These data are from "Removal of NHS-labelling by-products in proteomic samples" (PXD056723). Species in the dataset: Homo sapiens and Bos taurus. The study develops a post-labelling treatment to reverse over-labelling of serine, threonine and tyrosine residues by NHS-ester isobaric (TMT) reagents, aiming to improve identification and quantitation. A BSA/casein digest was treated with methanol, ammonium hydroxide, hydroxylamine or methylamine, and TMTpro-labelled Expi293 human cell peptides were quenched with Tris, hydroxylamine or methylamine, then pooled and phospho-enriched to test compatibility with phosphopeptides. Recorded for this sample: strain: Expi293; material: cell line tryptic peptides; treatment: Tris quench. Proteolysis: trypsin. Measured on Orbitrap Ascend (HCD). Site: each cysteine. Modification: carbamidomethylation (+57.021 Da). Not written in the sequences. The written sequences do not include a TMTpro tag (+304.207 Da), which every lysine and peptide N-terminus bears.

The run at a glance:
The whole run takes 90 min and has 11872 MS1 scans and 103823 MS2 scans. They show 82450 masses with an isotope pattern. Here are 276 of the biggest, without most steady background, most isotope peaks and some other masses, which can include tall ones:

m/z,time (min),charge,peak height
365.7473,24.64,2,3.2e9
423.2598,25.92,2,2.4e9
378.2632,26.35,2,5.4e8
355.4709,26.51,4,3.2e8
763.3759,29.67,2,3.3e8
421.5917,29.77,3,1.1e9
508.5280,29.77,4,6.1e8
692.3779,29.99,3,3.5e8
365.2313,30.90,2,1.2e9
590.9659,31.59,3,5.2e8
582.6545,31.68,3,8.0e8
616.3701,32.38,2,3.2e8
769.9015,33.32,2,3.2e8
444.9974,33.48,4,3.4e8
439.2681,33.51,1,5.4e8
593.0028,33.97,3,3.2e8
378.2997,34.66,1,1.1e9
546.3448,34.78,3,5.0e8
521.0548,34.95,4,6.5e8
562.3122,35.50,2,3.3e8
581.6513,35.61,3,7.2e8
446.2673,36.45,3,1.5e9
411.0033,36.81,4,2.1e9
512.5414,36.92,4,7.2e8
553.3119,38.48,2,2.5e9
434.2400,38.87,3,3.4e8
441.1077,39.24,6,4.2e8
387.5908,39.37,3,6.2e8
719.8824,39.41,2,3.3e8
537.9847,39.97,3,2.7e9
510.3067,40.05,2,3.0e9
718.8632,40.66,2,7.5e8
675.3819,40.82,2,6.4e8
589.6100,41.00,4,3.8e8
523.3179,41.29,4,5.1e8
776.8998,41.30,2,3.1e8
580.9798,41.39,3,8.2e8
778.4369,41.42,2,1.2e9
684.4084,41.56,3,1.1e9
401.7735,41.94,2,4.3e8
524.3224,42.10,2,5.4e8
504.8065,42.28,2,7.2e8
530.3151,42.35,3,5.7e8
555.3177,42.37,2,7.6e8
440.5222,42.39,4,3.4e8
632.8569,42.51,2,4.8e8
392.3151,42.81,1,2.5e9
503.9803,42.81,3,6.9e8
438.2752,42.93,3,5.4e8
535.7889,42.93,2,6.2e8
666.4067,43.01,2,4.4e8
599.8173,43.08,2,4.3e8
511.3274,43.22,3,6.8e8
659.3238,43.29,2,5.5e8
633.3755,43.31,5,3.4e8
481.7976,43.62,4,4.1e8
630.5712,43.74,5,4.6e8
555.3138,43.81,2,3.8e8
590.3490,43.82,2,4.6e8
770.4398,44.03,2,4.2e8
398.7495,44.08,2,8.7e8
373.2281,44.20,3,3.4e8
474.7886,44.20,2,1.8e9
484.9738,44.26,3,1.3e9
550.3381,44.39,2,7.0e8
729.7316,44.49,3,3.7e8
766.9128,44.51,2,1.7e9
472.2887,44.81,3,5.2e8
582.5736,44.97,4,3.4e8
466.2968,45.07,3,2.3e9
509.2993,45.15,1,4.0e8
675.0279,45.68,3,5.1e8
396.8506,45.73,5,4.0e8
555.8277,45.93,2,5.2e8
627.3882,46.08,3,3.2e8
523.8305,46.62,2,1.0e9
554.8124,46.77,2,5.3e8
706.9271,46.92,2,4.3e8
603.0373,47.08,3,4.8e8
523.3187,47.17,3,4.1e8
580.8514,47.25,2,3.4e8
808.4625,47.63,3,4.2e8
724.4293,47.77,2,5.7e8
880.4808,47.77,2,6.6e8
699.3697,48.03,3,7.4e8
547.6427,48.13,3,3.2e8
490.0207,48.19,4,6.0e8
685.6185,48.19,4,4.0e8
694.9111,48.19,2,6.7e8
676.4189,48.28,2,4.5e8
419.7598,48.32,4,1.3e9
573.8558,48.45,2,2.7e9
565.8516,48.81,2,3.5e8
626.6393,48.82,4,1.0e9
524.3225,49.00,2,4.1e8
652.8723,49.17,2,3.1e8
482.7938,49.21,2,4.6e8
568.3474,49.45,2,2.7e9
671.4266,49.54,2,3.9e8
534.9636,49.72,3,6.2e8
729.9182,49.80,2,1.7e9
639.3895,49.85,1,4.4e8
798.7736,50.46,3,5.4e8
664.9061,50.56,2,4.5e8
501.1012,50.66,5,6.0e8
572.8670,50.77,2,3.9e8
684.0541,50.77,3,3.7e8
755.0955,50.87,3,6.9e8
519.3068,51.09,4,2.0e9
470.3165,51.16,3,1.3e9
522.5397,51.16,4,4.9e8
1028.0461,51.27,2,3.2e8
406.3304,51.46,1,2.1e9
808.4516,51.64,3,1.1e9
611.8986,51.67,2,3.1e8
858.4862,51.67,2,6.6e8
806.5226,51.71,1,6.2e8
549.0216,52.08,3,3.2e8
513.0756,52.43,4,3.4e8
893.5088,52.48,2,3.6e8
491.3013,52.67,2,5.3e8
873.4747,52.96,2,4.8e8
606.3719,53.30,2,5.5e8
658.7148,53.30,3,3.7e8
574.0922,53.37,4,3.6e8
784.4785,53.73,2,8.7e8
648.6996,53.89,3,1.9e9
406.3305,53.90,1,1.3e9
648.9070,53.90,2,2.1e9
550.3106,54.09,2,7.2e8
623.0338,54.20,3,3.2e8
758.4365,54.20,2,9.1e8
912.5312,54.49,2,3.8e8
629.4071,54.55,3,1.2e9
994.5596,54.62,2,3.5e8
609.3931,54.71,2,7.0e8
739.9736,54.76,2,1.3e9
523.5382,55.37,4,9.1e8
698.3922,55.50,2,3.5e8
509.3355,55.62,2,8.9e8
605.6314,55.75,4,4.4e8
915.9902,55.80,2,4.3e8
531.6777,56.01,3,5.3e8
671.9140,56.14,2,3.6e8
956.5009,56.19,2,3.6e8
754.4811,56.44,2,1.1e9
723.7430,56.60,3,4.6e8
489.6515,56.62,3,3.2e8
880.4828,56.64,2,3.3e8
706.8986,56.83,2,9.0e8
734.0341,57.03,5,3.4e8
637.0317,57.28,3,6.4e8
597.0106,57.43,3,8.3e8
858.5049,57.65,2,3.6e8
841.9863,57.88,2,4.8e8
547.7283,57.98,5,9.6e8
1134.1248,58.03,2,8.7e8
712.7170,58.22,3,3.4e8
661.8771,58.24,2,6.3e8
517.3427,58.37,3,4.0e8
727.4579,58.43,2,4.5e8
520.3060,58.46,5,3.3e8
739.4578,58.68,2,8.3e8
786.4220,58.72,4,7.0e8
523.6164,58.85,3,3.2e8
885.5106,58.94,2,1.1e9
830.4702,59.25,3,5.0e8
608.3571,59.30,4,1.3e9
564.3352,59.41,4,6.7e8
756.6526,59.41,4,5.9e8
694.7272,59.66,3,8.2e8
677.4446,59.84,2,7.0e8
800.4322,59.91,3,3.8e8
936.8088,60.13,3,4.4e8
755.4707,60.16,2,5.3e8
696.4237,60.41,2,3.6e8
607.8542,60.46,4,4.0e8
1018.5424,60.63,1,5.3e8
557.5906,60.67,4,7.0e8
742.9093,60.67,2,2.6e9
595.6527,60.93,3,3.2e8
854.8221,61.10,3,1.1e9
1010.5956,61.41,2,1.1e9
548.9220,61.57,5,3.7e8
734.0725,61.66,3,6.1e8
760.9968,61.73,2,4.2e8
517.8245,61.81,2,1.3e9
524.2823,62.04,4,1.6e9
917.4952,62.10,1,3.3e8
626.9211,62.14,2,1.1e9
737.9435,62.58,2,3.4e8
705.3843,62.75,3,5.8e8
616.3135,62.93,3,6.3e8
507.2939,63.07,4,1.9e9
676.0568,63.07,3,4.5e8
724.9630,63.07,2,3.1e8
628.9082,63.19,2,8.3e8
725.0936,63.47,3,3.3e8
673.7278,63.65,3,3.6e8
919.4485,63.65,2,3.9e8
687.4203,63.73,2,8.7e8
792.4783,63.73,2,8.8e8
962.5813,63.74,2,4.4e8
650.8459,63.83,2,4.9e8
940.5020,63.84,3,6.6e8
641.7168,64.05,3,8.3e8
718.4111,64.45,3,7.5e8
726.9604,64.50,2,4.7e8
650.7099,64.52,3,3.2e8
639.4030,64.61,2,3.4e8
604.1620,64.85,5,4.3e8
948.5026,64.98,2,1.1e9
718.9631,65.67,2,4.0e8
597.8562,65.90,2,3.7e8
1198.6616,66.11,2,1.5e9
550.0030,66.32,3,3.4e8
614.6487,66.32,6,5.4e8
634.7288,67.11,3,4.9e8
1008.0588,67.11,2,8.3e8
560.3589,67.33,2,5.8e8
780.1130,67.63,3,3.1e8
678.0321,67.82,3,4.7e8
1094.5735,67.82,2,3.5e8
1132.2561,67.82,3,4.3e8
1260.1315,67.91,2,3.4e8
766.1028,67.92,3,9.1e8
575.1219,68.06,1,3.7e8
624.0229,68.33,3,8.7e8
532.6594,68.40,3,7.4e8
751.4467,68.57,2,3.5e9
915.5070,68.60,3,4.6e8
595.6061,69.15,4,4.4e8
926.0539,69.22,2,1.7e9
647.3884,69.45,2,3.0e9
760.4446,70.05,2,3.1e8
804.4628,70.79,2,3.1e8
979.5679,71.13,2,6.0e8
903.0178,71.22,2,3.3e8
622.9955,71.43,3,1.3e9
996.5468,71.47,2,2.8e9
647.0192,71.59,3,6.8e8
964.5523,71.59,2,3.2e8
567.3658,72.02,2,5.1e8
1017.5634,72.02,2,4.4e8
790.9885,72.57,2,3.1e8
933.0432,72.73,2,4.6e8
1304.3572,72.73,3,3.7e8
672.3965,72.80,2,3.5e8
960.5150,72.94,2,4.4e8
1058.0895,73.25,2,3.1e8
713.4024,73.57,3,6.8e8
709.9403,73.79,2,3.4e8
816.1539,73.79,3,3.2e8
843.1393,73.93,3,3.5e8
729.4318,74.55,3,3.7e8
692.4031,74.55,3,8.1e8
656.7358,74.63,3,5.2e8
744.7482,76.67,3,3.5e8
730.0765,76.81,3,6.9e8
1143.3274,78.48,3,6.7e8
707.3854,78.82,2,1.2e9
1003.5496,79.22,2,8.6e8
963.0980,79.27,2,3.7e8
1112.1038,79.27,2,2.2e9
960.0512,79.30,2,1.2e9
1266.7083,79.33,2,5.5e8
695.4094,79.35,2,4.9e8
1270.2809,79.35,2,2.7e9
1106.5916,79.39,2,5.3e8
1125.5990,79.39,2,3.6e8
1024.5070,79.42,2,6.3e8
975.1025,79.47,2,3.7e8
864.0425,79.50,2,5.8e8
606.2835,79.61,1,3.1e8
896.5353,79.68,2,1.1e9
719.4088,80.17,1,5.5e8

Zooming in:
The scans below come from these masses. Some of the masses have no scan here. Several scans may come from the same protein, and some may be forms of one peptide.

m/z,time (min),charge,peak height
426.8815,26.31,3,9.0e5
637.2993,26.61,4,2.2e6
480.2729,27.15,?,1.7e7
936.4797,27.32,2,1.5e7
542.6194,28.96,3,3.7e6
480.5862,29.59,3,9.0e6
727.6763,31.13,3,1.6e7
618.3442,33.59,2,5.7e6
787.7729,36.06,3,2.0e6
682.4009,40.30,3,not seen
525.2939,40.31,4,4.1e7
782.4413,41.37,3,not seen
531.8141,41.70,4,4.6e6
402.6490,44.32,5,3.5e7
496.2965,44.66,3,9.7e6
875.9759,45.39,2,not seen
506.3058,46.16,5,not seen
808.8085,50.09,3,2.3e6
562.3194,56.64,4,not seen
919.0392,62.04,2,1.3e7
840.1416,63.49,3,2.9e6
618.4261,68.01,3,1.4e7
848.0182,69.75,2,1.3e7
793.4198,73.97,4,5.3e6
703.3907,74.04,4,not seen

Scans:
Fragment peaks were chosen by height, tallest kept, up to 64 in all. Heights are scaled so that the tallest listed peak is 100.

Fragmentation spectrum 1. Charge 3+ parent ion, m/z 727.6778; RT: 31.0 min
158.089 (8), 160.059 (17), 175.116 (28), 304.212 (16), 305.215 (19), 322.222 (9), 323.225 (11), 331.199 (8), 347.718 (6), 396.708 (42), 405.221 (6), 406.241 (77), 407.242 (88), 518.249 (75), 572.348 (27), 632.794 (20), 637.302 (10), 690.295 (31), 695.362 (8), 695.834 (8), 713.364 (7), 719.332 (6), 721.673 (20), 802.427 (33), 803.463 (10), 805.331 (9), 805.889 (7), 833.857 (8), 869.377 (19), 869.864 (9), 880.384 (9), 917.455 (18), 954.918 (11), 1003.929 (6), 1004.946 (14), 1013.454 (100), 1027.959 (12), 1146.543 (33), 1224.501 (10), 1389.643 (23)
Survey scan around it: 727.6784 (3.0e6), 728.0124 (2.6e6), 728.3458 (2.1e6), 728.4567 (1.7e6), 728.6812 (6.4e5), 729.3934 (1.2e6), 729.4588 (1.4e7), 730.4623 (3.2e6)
Proposed sequence: SREDAGDNDDTEGAIGVR (prob. 90%)
Assignments: 175.116 y1, 572.348 y6, 802.427 y8, 917.455 y9, 1146.543 y11, 1389.643 y14, 396.708 b4++, 518.249 b7++, 632.794 b9++, 690.295 b10++, 805.331 b12++, 833.857 b13++, 869.377 b14++, 158.089 y1-NH3, 721.673 precursor-H2O+++, 305.215 whole tag

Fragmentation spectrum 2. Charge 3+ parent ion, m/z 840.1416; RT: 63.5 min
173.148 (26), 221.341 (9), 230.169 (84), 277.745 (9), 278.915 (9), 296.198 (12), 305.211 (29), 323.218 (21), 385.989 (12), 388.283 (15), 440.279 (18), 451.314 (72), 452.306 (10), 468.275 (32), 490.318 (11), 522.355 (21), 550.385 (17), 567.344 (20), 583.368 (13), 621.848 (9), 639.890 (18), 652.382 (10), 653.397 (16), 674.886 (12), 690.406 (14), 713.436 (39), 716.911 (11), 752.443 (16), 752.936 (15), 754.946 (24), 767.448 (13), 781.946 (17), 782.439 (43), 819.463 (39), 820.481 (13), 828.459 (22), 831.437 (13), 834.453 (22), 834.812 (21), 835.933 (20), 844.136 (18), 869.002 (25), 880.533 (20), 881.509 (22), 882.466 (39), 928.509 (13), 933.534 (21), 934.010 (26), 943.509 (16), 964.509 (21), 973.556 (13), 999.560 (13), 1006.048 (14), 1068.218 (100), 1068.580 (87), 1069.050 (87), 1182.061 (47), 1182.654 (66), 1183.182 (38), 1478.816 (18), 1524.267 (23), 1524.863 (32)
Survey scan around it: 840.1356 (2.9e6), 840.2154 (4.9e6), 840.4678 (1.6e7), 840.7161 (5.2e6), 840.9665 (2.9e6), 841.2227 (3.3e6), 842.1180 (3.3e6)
Proposed sequence: KLEGELTEEVEMAK (prob. 99%)
Assignments: 451.314 y1, 522.355 y2, 653.397 y3, 782.439 y4, 881.509 y5, 490.318 b3++, 583.368 b5++, 639.890 b6++, 754.946 b8++, 819.463 b9++, 869.002 b10++, 933.534 b11++, 882.466 y13-H2O++

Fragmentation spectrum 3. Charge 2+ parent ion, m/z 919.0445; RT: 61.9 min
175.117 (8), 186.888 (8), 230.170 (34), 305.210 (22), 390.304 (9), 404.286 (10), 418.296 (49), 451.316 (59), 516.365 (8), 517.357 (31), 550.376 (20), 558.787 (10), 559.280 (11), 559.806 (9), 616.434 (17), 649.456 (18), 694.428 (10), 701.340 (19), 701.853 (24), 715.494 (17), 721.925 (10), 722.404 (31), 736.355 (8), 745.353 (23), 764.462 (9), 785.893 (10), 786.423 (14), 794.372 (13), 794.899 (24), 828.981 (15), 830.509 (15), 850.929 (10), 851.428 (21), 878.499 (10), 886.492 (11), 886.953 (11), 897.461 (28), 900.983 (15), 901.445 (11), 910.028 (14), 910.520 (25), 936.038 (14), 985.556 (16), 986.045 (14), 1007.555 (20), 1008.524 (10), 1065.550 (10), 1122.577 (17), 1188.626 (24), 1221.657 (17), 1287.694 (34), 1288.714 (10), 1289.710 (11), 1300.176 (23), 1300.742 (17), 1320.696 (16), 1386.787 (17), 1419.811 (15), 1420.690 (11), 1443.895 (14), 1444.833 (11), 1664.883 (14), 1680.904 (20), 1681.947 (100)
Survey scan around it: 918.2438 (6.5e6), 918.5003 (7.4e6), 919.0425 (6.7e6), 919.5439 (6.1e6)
Proposed sequence: LVVVDENDVVK (prob. 99%)
Assignments: 451.316 y1, 550.376 y2, 649.456 y3, 764.462 y4, 1007.555 y6, 1122.577 y7, 1221.657 y8, 1320.696 y9, 1419.811 y10, 418.296 b1, 517.357 b2, 616.434 b3, 715.494 b4, 830.509 b5, 1188.626 b8, 1287.694 b9, 1386.787 b10, 390.304 a1, 910.028 precursor-H2O++, 910.520 precursor-NH3++, 305.210 whole tag

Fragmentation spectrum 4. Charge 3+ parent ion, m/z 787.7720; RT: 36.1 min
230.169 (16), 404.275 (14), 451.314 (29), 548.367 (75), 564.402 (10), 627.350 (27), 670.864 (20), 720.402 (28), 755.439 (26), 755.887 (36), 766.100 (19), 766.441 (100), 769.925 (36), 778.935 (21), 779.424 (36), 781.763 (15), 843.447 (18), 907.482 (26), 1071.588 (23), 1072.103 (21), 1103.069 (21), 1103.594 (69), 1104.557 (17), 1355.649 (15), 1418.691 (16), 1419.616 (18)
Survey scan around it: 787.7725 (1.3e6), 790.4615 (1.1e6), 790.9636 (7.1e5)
Proposed sequence: GKENTDSVVM[Oxidation]QPK (prob. 99%)
Assignments: 451.314 y1, 548.367 y2, 627.350 b6++, 670.864 b7++, 720.402 b8++, 769.925 b9++, 843.447 b10++, 907.482 b11++, 766.441 precursor-CH4SO+++, 781.763 precursor-H2O+++

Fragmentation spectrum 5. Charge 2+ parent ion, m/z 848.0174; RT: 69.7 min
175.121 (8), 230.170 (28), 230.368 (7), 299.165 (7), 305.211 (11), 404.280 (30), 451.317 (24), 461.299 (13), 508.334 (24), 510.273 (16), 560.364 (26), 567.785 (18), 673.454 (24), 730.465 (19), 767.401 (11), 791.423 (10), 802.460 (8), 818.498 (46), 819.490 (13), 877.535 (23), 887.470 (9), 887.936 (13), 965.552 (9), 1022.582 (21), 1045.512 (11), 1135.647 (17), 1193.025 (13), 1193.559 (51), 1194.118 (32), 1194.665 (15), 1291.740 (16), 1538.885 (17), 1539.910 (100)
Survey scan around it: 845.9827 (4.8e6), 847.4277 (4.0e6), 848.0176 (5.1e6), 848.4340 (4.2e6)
Proposed sequence: VGVIGFPNVGK (prob. 99%)
Assignments: 451.317 y1, 508.334 y2, 818.498 y5, 965.552 y6, 1022.582 y7, 1135.647 y8, 1291.740 y10, 404.280 b1, 461.299 b2, 560.364 b3, 673.454 b4, 730.465 b5, 877.535 b6, 305.211 whole tag

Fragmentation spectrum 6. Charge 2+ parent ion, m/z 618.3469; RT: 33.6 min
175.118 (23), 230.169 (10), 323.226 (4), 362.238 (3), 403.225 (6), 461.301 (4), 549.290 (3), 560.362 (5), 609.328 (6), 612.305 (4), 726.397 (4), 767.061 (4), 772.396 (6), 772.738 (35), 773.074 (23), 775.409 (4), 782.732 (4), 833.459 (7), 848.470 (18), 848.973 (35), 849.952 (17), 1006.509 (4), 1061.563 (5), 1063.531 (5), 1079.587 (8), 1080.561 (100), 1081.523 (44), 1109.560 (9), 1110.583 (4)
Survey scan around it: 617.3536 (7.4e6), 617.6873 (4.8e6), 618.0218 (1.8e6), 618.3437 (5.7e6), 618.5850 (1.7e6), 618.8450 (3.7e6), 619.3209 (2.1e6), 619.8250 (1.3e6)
Proposed sequence: GVVSGEVER (prob. 90%)
Assignments: 175.118 y1, 403.225 y3, 362.238 b1, 461.301 b2, 560.362 b3, 833.459 b6, 1061.563 b8, 609.328 precursor-H2O++

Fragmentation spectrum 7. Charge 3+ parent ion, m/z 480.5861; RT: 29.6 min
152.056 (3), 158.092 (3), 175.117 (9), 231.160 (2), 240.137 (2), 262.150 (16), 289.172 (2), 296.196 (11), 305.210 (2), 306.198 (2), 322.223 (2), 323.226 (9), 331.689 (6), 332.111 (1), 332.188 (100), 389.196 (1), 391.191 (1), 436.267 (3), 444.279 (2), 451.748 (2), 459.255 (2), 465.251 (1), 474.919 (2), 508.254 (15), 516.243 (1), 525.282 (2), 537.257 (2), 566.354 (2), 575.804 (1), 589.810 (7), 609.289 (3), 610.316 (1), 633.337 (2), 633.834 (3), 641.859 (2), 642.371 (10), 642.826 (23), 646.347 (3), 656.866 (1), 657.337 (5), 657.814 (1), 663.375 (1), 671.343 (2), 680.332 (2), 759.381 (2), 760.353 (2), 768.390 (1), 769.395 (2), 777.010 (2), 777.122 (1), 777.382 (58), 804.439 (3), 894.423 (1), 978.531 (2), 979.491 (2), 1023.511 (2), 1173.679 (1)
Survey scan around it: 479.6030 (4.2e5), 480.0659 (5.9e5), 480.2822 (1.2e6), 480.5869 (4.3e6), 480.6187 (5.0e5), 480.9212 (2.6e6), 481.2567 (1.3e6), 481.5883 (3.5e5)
Proposed sequence: RSDPAAFESR (prob. 99%)
Assignments: 175.117 y1, 262.150 y2, 391.191 y3, 609.289 y5, 680.332 y6, 777.382 y7, 389.196 y7++, 231.160 b1++, 663.375 b3, 332.188 b3++, 451.748 b6++, 525.282 b7++, 589.810 b8++, 158.092 y1-NH3, 759.381 y7-H2O, 760.353 y7-NH3, 646.347 b3-NH3, 474.919 precursor-NH3+++, 516.243 int. PAAFE, 305.210 whole tag

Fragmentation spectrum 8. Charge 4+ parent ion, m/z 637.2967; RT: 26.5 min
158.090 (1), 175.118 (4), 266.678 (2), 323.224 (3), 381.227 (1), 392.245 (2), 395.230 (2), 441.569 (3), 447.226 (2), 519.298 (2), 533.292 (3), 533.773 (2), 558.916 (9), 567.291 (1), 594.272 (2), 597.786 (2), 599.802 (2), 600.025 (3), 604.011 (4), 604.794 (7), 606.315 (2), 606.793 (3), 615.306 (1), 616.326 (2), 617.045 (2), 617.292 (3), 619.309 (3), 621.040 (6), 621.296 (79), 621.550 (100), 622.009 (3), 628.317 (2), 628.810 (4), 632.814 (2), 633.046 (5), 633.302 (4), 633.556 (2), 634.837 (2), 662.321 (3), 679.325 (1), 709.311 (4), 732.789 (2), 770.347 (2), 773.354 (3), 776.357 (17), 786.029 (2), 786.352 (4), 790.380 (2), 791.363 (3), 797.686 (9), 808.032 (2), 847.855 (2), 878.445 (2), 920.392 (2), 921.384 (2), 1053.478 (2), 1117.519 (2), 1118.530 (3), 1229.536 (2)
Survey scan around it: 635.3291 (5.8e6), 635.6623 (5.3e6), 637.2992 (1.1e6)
Proposed sequence: ARQEFEERM[Oxidation]EEESQSQGR (prob. 90%)
Assignments: 175.118 y1, 447.226 y4, 662.321 y6, 791.363 y7, 920.392 y8, 266.678 b2++, 395.230 b4++, 533.292 b6++, 158.090 y1-NH3, 773.354 y7-H2O, 621.296 precursor-CH4SO++++, 633.046 precursor-NH3++++, 621.550 precursor-CH4SO++++ iso1, 633.302 precursor-NH3++++ iso1, 633.556 precursor-NH3++++ iso2

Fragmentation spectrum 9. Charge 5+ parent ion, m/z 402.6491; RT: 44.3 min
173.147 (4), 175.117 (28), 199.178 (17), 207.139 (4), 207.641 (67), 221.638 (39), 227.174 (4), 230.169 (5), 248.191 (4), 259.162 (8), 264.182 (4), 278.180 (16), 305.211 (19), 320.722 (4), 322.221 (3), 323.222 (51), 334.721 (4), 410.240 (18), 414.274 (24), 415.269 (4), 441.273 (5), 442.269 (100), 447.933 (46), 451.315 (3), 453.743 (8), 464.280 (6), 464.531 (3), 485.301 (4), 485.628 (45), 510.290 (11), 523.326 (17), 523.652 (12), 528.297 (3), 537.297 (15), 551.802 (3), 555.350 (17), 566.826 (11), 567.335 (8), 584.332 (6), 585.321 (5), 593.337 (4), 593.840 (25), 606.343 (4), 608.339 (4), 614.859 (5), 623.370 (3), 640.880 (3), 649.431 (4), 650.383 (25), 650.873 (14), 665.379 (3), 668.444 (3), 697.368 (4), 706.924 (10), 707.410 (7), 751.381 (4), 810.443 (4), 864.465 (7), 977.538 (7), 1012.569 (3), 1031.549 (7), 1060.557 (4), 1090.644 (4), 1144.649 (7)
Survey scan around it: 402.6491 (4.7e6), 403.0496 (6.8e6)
Proposed sequence: HSAALPSFLLILPGIR (prob. 45%); alternatively other (prob. 55%)
Assignments: 175.117 y1, 555.350 y5, 278.180 y5++, 668.444 y6, 334.721 y6++, 442.269 b1, 221.638 b1++, 614.859 b9++, 414.274 a1, 305.211 whole tag

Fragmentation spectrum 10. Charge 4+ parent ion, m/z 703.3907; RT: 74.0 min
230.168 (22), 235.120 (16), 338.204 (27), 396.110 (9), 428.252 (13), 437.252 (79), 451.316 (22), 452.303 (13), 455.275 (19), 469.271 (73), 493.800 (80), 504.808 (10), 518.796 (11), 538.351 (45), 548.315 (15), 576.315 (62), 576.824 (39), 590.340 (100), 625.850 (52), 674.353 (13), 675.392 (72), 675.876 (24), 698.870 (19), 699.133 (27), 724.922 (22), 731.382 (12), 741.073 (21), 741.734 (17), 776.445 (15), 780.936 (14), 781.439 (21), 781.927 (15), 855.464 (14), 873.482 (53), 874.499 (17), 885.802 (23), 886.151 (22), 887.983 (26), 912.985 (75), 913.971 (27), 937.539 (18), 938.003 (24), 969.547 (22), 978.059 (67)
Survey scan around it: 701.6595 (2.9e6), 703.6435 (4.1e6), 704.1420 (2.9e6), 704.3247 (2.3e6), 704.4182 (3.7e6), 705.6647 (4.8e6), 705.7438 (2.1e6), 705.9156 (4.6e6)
Proposed sequence: GLDIPHVDVVVNFDIPTHSK (prob. 99%)
Assignments: 451.316 y1, 538.351 y2, 338.204 y3++, 776.445 y4, 437.252 y5++, 493.800 y6++, 780.936 y11++, 887.983 y13++, 741.073 y17+++, 590.340 b3, 937.539 b6, 469.271 b6++, 518.796 b7++, 576.315 b8++, 625.850 b9++, 675.392 b10++, 724.922 b11++, 781.927 b12++, 855.464 b13++, 912.985 b14++, 969.547 b15++, 428.252 y5-H2O++, 699.133 precursor-NH3++++, 781.439 y11++ iso1

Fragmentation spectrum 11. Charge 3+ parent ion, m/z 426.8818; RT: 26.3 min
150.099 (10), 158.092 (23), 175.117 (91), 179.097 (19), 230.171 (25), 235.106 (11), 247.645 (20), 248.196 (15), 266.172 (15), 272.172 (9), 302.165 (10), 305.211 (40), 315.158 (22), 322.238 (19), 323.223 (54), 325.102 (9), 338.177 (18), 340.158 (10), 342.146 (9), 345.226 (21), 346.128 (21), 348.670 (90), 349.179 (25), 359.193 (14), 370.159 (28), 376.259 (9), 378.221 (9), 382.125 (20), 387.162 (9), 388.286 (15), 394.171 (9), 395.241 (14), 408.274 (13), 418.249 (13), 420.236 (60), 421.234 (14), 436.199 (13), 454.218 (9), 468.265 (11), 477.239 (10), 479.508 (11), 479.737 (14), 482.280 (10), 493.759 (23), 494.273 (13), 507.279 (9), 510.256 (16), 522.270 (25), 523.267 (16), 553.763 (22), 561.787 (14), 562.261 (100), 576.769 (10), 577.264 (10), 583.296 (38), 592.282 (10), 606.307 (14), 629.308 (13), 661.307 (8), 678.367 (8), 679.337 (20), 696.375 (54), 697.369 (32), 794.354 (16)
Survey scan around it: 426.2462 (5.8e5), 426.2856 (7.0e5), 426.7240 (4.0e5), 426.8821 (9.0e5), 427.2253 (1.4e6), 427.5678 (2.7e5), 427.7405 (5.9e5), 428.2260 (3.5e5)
Proposed sequence: no confident match

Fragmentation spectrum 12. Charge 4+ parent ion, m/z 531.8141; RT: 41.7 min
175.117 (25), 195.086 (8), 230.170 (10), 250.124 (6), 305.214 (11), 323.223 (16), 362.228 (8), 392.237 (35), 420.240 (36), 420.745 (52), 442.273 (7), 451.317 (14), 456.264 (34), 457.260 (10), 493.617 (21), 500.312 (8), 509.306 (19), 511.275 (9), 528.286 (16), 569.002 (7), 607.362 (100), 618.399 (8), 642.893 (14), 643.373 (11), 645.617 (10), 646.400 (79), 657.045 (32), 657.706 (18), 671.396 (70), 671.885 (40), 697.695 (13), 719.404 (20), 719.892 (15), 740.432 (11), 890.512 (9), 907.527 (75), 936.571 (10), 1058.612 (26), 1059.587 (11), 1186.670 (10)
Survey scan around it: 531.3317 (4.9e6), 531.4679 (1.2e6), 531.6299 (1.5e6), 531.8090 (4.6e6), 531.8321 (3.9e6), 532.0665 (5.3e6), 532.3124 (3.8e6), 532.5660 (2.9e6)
Proposed sequence: DLIHGAPVGKPAANR (prob. 99%)
Assignments: 175.117 y1, 528.286 y5, 509.306 y7++, 607.362 y9++, 642.893 y10++, 671.396 y11++, 493.617 y12+++, 569.002 y14+++, 420.240 b1, 646.400 b3, 392.237 b4++, 420.745 b5++, 456.264 b6++, 618.399 a3, 195.086 int. HG, 305.214 whole tag

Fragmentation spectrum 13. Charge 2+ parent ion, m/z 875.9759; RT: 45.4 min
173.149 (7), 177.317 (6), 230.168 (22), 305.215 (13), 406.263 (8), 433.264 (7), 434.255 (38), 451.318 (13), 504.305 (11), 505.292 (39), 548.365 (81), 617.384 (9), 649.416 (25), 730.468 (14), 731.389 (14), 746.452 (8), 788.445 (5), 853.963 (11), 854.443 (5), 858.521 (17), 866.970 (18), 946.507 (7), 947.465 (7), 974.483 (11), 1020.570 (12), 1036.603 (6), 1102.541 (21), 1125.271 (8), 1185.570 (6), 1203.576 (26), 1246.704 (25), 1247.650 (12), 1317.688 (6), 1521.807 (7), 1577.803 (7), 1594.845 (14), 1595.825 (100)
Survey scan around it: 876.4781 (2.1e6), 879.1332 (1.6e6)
Proposed sequence: EAPEGWQTPK (prob. 99%)
Assignments: 451.318 y1, 548.365 y2, 649.416 y3, 1020.570 y6, 1317.688 y9, 434.255 b1, 505.292 b2, 731.389 b4, 974.483 b6, 1102.541 b7, 1203.576 b8, 1185.570 b8-H2O, 406.263 a1, 866.970 precursor-H2O++, 305.215 whole tag

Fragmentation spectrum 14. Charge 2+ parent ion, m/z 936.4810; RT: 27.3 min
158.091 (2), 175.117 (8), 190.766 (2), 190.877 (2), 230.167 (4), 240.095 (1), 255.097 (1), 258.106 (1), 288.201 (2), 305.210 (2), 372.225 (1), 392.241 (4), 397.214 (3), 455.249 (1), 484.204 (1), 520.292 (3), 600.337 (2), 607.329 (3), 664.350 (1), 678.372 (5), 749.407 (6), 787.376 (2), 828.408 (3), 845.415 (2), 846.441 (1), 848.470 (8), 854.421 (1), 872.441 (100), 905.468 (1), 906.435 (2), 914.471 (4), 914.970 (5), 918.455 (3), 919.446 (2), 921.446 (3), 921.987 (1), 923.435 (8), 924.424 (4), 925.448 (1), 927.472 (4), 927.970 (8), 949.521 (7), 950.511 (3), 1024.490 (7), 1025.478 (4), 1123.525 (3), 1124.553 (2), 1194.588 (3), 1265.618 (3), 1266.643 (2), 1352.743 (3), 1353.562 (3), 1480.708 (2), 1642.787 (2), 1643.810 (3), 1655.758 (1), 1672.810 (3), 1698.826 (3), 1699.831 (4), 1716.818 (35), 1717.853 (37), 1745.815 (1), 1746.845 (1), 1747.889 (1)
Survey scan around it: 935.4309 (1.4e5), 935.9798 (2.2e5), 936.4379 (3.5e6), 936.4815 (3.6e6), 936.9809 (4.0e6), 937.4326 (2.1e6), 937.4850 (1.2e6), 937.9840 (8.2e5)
Proposed sequence: SQSAAVTPSSTTSSTR (prob. 90%)
Assignments: 175.117 y1, 923.435 y9, 1024.490 y10, 1194.588 y12, 1265.618 y13, 1480.708 y15, 392.241 b1, 520.292 b2, 607.329 b3, 678.372 b4, 749.407 b5, 848.470 b6, 949.521 b7, 158.091 y1-NH3, 927.472 precursor-H2O++, 927.970 precursor-NH3++, 305.210 whole tag

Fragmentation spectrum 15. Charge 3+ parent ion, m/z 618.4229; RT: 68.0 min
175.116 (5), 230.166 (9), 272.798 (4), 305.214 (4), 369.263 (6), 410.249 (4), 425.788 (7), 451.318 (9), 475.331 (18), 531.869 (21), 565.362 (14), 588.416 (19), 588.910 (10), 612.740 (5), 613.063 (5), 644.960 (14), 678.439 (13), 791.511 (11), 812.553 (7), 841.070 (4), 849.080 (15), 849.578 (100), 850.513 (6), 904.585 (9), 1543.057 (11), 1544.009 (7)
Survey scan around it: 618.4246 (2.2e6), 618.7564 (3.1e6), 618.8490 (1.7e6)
Proposed sequence: KLVLILNK (prob. 99%)
Assignments: 451.318 y1, 565.362 y2, 678.439 y3, 791.511 y4, 369.263 b1++, 475.331 b3++, 531.869 b4++, 588.416 b5++, 644.960 b6++, 612.740 precursor-NH3+++, 305.214 whole tag

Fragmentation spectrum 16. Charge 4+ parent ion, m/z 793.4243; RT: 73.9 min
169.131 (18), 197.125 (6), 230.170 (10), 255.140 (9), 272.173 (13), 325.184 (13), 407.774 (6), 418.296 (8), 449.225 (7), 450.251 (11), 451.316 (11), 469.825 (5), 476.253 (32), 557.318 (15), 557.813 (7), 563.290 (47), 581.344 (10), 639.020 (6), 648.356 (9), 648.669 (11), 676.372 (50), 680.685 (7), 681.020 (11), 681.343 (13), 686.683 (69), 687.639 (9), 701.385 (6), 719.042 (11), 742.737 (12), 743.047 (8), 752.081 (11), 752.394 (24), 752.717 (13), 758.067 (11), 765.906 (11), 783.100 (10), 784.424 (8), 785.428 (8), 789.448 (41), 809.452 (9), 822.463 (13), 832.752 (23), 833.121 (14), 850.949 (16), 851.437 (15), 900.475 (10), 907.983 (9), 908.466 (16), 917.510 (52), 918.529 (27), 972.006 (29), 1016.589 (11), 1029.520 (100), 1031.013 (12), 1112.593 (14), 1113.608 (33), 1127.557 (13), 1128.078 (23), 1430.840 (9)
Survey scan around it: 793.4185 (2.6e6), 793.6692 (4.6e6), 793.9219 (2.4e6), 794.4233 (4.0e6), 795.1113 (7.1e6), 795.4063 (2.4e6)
Proposed sequence: LYVELHRGEELGGGQDPVQLLSGFPR (prob. 99%)
Assignments: 272.173 y2, 476.253 y4, 563.290 y5, 676.372 y6, 789.448 y7, 917.510 y8, 1016.589 y9, 557.318 y10++, 418.296 b1, 809.452 b4, 701.385 b9++, 765.906 b10++, 822.463 b11++, 850.949 b12++, 907.983 b14++, 972.006 b15++, 1029.520 b16++, 686.683 b16+++, 719.042 b17+++, 255.140 y2-NH3, 900.475 y8-NH3, 450.251 y8-H2O++, 169.131 int. PV-CO, 197.125 int. PV, 325.184 int. PVQ

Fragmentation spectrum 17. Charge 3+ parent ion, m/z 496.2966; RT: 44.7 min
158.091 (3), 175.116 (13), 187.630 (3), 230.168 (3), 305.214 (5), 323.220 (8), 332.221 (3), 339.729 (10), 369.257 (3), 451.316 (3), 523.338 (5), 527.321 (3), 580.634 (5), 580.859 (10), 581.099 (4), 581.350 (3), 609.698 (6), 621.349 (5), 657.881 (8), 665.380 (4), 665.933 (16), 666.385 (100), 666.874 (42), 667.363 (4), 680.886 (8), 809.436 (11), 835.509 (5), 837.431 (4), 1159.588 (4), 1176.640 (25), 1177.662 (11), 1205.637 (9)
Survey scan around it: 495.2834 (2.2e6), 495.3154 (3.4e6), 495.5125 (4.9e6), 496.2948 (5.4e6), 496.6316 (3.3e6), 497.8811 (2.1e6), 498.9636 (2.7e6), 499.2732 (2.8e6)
Proposed sequence: unknown

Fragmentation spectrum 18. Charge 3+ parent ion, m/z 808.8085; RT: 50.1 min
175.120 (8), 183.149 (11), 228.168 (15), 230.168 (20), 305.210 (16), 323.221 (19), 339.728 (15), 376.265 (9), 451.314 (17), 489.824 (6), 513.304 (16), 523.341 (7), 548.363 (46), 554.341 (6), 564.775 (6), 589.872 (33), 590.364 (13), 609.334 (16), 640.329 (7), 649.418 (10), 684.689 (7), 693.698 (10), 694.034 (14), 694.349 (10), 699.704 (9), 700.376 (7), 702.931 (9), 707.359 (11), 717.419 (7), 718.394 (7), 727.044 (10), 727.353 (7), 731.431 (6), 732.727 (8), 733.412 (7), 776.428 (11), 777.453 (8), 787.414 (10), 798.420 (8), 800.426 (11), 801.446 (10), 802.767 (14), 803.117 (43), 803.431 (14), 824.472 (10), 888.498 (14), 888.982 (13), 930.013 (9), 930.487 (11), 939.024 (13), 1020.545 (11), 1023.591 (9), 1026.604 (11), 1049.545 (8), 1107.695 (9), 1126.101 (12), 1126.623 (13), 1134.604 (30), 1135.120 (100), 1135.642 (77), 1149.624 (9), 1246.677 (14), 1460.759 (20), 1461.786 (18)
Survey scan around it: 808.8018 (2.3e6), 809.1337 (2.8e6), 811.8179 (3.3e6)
Compared with scan 13, the neutral mass is about 673.47 Da heavier. Recurring here: scan 13's y1, y2 and y3.
Proposed sequence: AGLKEAPEGWQTPK (prob. 90%)
Assignments: 451.314 y1, 548.363 y2, 649.418 y3, 1149.624 y7, 1246.677 y8, 489.824 b4++, 1107.695 b5, 589.872 b6++, 702.931 b8++, 731.431 b9++, 824.472 b10++, 888.498 b11++, 939.024 b12++, 930.013 b12-H2O++, 803.117 precursor-NH3+++

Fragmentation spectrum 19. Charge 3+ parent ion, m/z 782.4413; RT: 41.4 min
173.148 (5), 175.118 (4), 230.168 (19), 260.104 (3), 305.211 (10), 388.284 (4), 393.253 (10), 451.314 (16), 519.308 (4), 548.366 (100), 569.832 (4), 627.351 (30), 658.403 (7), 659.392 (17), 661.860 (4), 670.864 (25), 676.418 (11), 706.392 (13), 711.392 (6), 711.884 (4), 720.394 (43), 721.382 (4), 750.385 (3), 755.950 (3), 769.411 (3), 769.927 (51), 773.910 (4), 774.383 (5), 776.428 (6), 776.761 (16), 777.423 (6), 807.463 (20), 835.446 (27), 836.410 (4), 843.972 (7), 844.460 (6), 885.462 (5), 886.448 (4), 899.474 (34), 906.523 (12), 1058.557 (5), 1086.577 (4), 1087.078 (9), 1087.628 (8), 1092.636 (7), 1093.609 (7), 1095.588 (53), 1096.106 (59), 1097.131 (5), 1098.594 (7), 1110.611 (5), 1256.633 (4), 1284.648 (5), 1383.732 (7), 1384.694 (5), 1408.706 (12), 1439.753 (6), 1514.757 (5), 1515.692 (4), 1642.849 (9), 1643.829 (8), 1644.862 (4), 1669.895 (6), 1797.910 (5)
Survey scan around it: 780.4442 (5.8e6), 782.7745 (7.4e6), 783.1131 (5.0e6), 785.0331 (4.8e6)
Against scan 4, this peptide measures about 15.99 Da lighter. Recurring here: scan 4's b6++, b7++, b8++, b9++, y1 and y2. Shifted by that mass, divided by the ion's charge: scan 4's b10++ to 835.446, b11++ to 899.474.
Proposed sequence: GKENTDSVVMQPK (prob. 99%)
Assignments: 451.314 y1, 548.366 y2, 676.418 y3, 807.463 y4, 906.523 y5, 1092.636 y7, 519.308 b4++, 569.832 b5++, 627.351 b6++, 670.864 b7++, 720.394 b8++, 769.927 b9++, 1669.895 b10, 835.446 b10++, 899.474 b11++, 659.392 y3-NH3, 661.860 b7-H2O++, 711.392 b8-H2O++, 776.428 precursor-H2O+++, 776.761 precursor-NH3+++, 260.104 int. MQ, 305.211 whole tag

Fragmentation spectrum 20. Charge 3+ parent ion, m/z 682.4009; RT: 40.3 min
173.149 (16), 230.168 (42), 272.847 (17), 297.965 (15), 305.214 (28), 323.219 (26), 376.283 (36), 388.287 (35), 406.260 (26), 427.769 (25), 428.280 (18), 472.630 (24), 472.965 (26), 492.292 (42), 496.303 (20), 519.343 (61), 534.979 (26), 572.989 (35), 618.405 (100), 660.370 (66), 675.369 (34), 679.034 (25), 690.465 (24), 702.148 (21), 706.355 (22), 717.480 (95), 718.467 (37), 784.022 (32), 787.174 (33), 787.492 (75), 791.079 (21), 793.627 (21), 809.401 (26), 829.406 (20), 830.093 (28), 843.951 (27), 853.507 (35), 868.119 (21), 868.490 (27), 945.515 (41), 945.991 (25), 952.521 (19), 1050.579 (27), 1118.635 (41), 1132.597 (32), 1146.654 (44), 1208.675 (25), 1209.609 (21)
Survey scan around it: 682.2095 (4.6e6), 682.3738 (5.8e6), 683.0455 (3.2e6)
Proposed sequence: no confident match

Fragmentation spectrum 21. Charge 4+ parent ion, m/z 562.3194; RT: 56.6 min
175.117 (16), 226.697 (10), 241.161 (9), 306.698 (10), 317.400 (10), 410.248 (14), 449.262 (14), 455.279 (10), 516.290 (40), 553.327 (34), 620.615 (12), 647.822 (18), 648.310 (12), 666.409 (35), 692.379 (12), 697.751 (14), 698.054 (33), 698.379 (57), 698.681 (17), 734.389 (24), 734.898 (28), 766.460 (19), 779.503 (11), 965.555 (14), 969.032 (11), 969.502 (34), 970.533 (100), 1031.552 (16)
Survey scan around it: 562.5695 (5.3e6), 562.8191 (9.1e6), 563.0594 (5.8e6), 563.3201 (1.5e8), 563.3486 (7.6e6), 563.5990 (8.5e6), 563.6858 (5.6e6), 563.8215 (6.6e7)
Proposed sequence: TFIIGELHPDDRPK (prob. 90%)
Assignments: 410.248 y4++, 516.290 y6++, 734.389 y10++, 553.327 b2, 666.409 b3, 965.555 b6

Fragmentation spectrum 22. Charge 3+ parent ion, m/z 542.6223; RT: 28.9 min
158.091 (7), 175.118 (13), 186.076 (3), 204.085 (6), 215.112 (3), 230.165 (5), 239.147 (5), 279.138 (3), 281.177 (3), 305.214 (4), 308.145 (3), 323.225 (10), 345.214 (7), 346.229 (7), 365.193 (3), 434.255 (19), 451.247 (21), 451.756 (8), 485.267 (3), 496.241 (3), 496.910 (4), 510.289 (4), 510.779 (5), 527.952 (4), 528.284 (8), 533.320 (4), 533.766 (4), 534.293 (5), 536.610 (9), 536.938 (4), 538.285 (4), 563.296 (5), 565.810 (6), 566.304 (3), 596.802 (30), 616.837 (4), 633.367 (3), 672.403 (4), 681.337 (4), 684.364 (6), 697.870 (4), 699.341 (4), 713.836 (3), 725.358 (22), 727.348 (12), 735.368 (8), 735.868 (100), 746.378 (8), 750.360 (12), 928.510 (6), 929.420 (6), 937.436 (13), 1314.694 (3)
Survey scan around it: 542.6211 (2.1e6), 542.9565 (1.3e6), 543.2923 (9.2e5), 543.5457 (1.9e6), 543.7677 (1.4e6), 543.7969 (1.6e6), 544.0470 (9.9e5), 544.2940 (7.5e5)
Proposed sequence: EVRPDTQYTGR (prob. 99%)
Assignments: 175.118 y1, 725.358 y6, 937.436 y8, 596.802 y10++, 434.255 b1, 533.320 b2, 345.214 b3++, 565.810 b7++, 697.870 b9++, 158.091 y1-NH3, 215.112 y2-NH3, 672.403 b3-NH3, 536.610 precursor-H2O+++, 536.938 precursor-NH3+++, 305.214 whole tag

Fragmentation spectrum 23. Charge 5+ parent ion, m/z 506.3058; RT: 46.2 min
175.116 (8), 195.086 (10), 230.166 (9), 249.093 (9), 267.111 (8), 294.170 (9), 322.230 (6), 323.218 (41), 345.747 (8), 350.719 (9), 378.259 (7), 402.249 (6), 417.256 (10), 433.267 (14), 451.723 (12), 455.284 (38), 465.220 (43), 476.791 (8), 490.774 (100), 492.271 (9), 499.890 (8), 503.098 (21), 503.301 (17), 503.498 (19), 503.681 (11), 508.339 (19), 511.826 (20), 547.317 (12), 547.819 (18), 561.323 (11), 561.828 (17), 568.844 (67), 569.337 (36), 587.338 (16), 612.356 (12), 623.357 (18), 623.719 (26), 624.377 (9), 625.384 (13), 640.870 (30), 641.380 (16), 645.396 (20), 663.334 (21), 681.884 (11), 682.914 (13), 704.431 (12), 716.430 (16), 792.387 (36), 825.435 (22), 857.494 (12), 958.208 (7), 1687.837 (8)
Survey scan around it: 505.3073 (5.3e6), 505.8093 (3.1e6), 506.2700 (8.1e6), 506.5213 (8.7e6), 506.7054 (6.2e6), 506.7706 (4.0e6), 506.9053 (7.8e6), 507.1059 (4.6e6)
Proposed sequence: unidentified

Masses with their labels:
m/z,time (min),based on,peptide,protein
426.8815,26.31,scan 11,unassigned,-
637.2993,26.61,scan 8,ARQEFEERM[Oxidation]EEESQSQGR,SMC1A
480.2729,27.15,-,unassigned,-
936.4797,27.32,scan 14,SQSAAVTPSSTTSSTR,ADRM1
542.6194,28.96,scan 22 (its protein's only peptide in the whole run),EVRPDTQYTGR,BUD23 (rests on one peptide)
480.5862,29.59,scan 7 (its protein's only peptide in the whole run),RSDPAAFESR,ATPAF1 (rests on one peptide)
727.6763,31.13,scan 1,SREDAGDNDDTEGAIGVR,DDX47
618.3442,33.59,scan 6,GVVSGEVER,CEBPZ
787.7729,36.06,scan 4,GKENTDSVVM[Oxidation]QPK,CEBPZ
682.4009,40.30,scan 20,unassigned,-
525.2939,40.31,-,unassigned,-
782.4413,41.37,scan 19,GKENTDSVVMQPK,CEBPZ
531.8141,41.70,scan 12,DLIHGAPVGKPAANR,SMC1A
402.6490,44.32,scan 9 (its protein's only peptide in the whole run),HSAALPSFLLILPGIR (only a guess),"DUOXA2, if the peptide is right (rests on one peptide)"
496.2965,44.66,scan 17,unassigned,-
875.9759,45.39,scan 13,EAPEGWQTPK,AURKAIP1
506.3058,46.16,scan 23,unassigned,-
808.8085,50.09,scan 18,AGLKEAPEGWQTPK,AURKAIP1
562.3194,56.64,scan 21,TFIIGELHPDDRPK,CYB5A
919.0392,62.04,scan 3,LVVVDENDVVK,PRKAG1
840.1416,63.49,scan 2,KLEGELTEEVEMAK,SMC1A
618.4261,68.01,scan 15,KLVLILNK,GNL3
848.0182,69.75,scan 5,VGVIGFPNVGK,GNL3
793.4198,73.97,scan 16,LYVELHRGEELGGGQDPVQLLSGFPR,UBXN1
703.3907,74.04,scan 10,GLDIPHVDVVVNFDIPTHSK,DDX47

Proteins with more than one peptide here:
- Scans 1 and 10: 2 peptides of Probable ATP-dependent RNA helicase DDX47 (DDX47, Q9H0S4). These scans cover residues 326-345 and 424-441 of its 455 residues.
- Scans 2, 8 and 12: 3 peptides of Structural maintenance of chromosomes protein 1A (SMC1A, Q14683). These scans cover residues 63-77, 346-363 and 454-467 of its 1233 residues.
- Scans 4, 6 and 19: 2 peptides of CCAAT/enhancer-binding protein zeta (CEBPZ, Q03701). These scans cover residues 418-426 and 769-781 of its 1054 residues.
- Scans 5 and 15: 2 peptides of Guanine nucleotide-binding protein-like 3 (GNL3, Q9BVP2). These scans cover residues 172-179 and 257-267 of its 549 residues.
- Scans 13 and 18: 2 peptides of Small ribosomal subunit protein mS38 (AURKAIP1, Q9NWT8). These scans cover residues 180-193 of its 199 residues.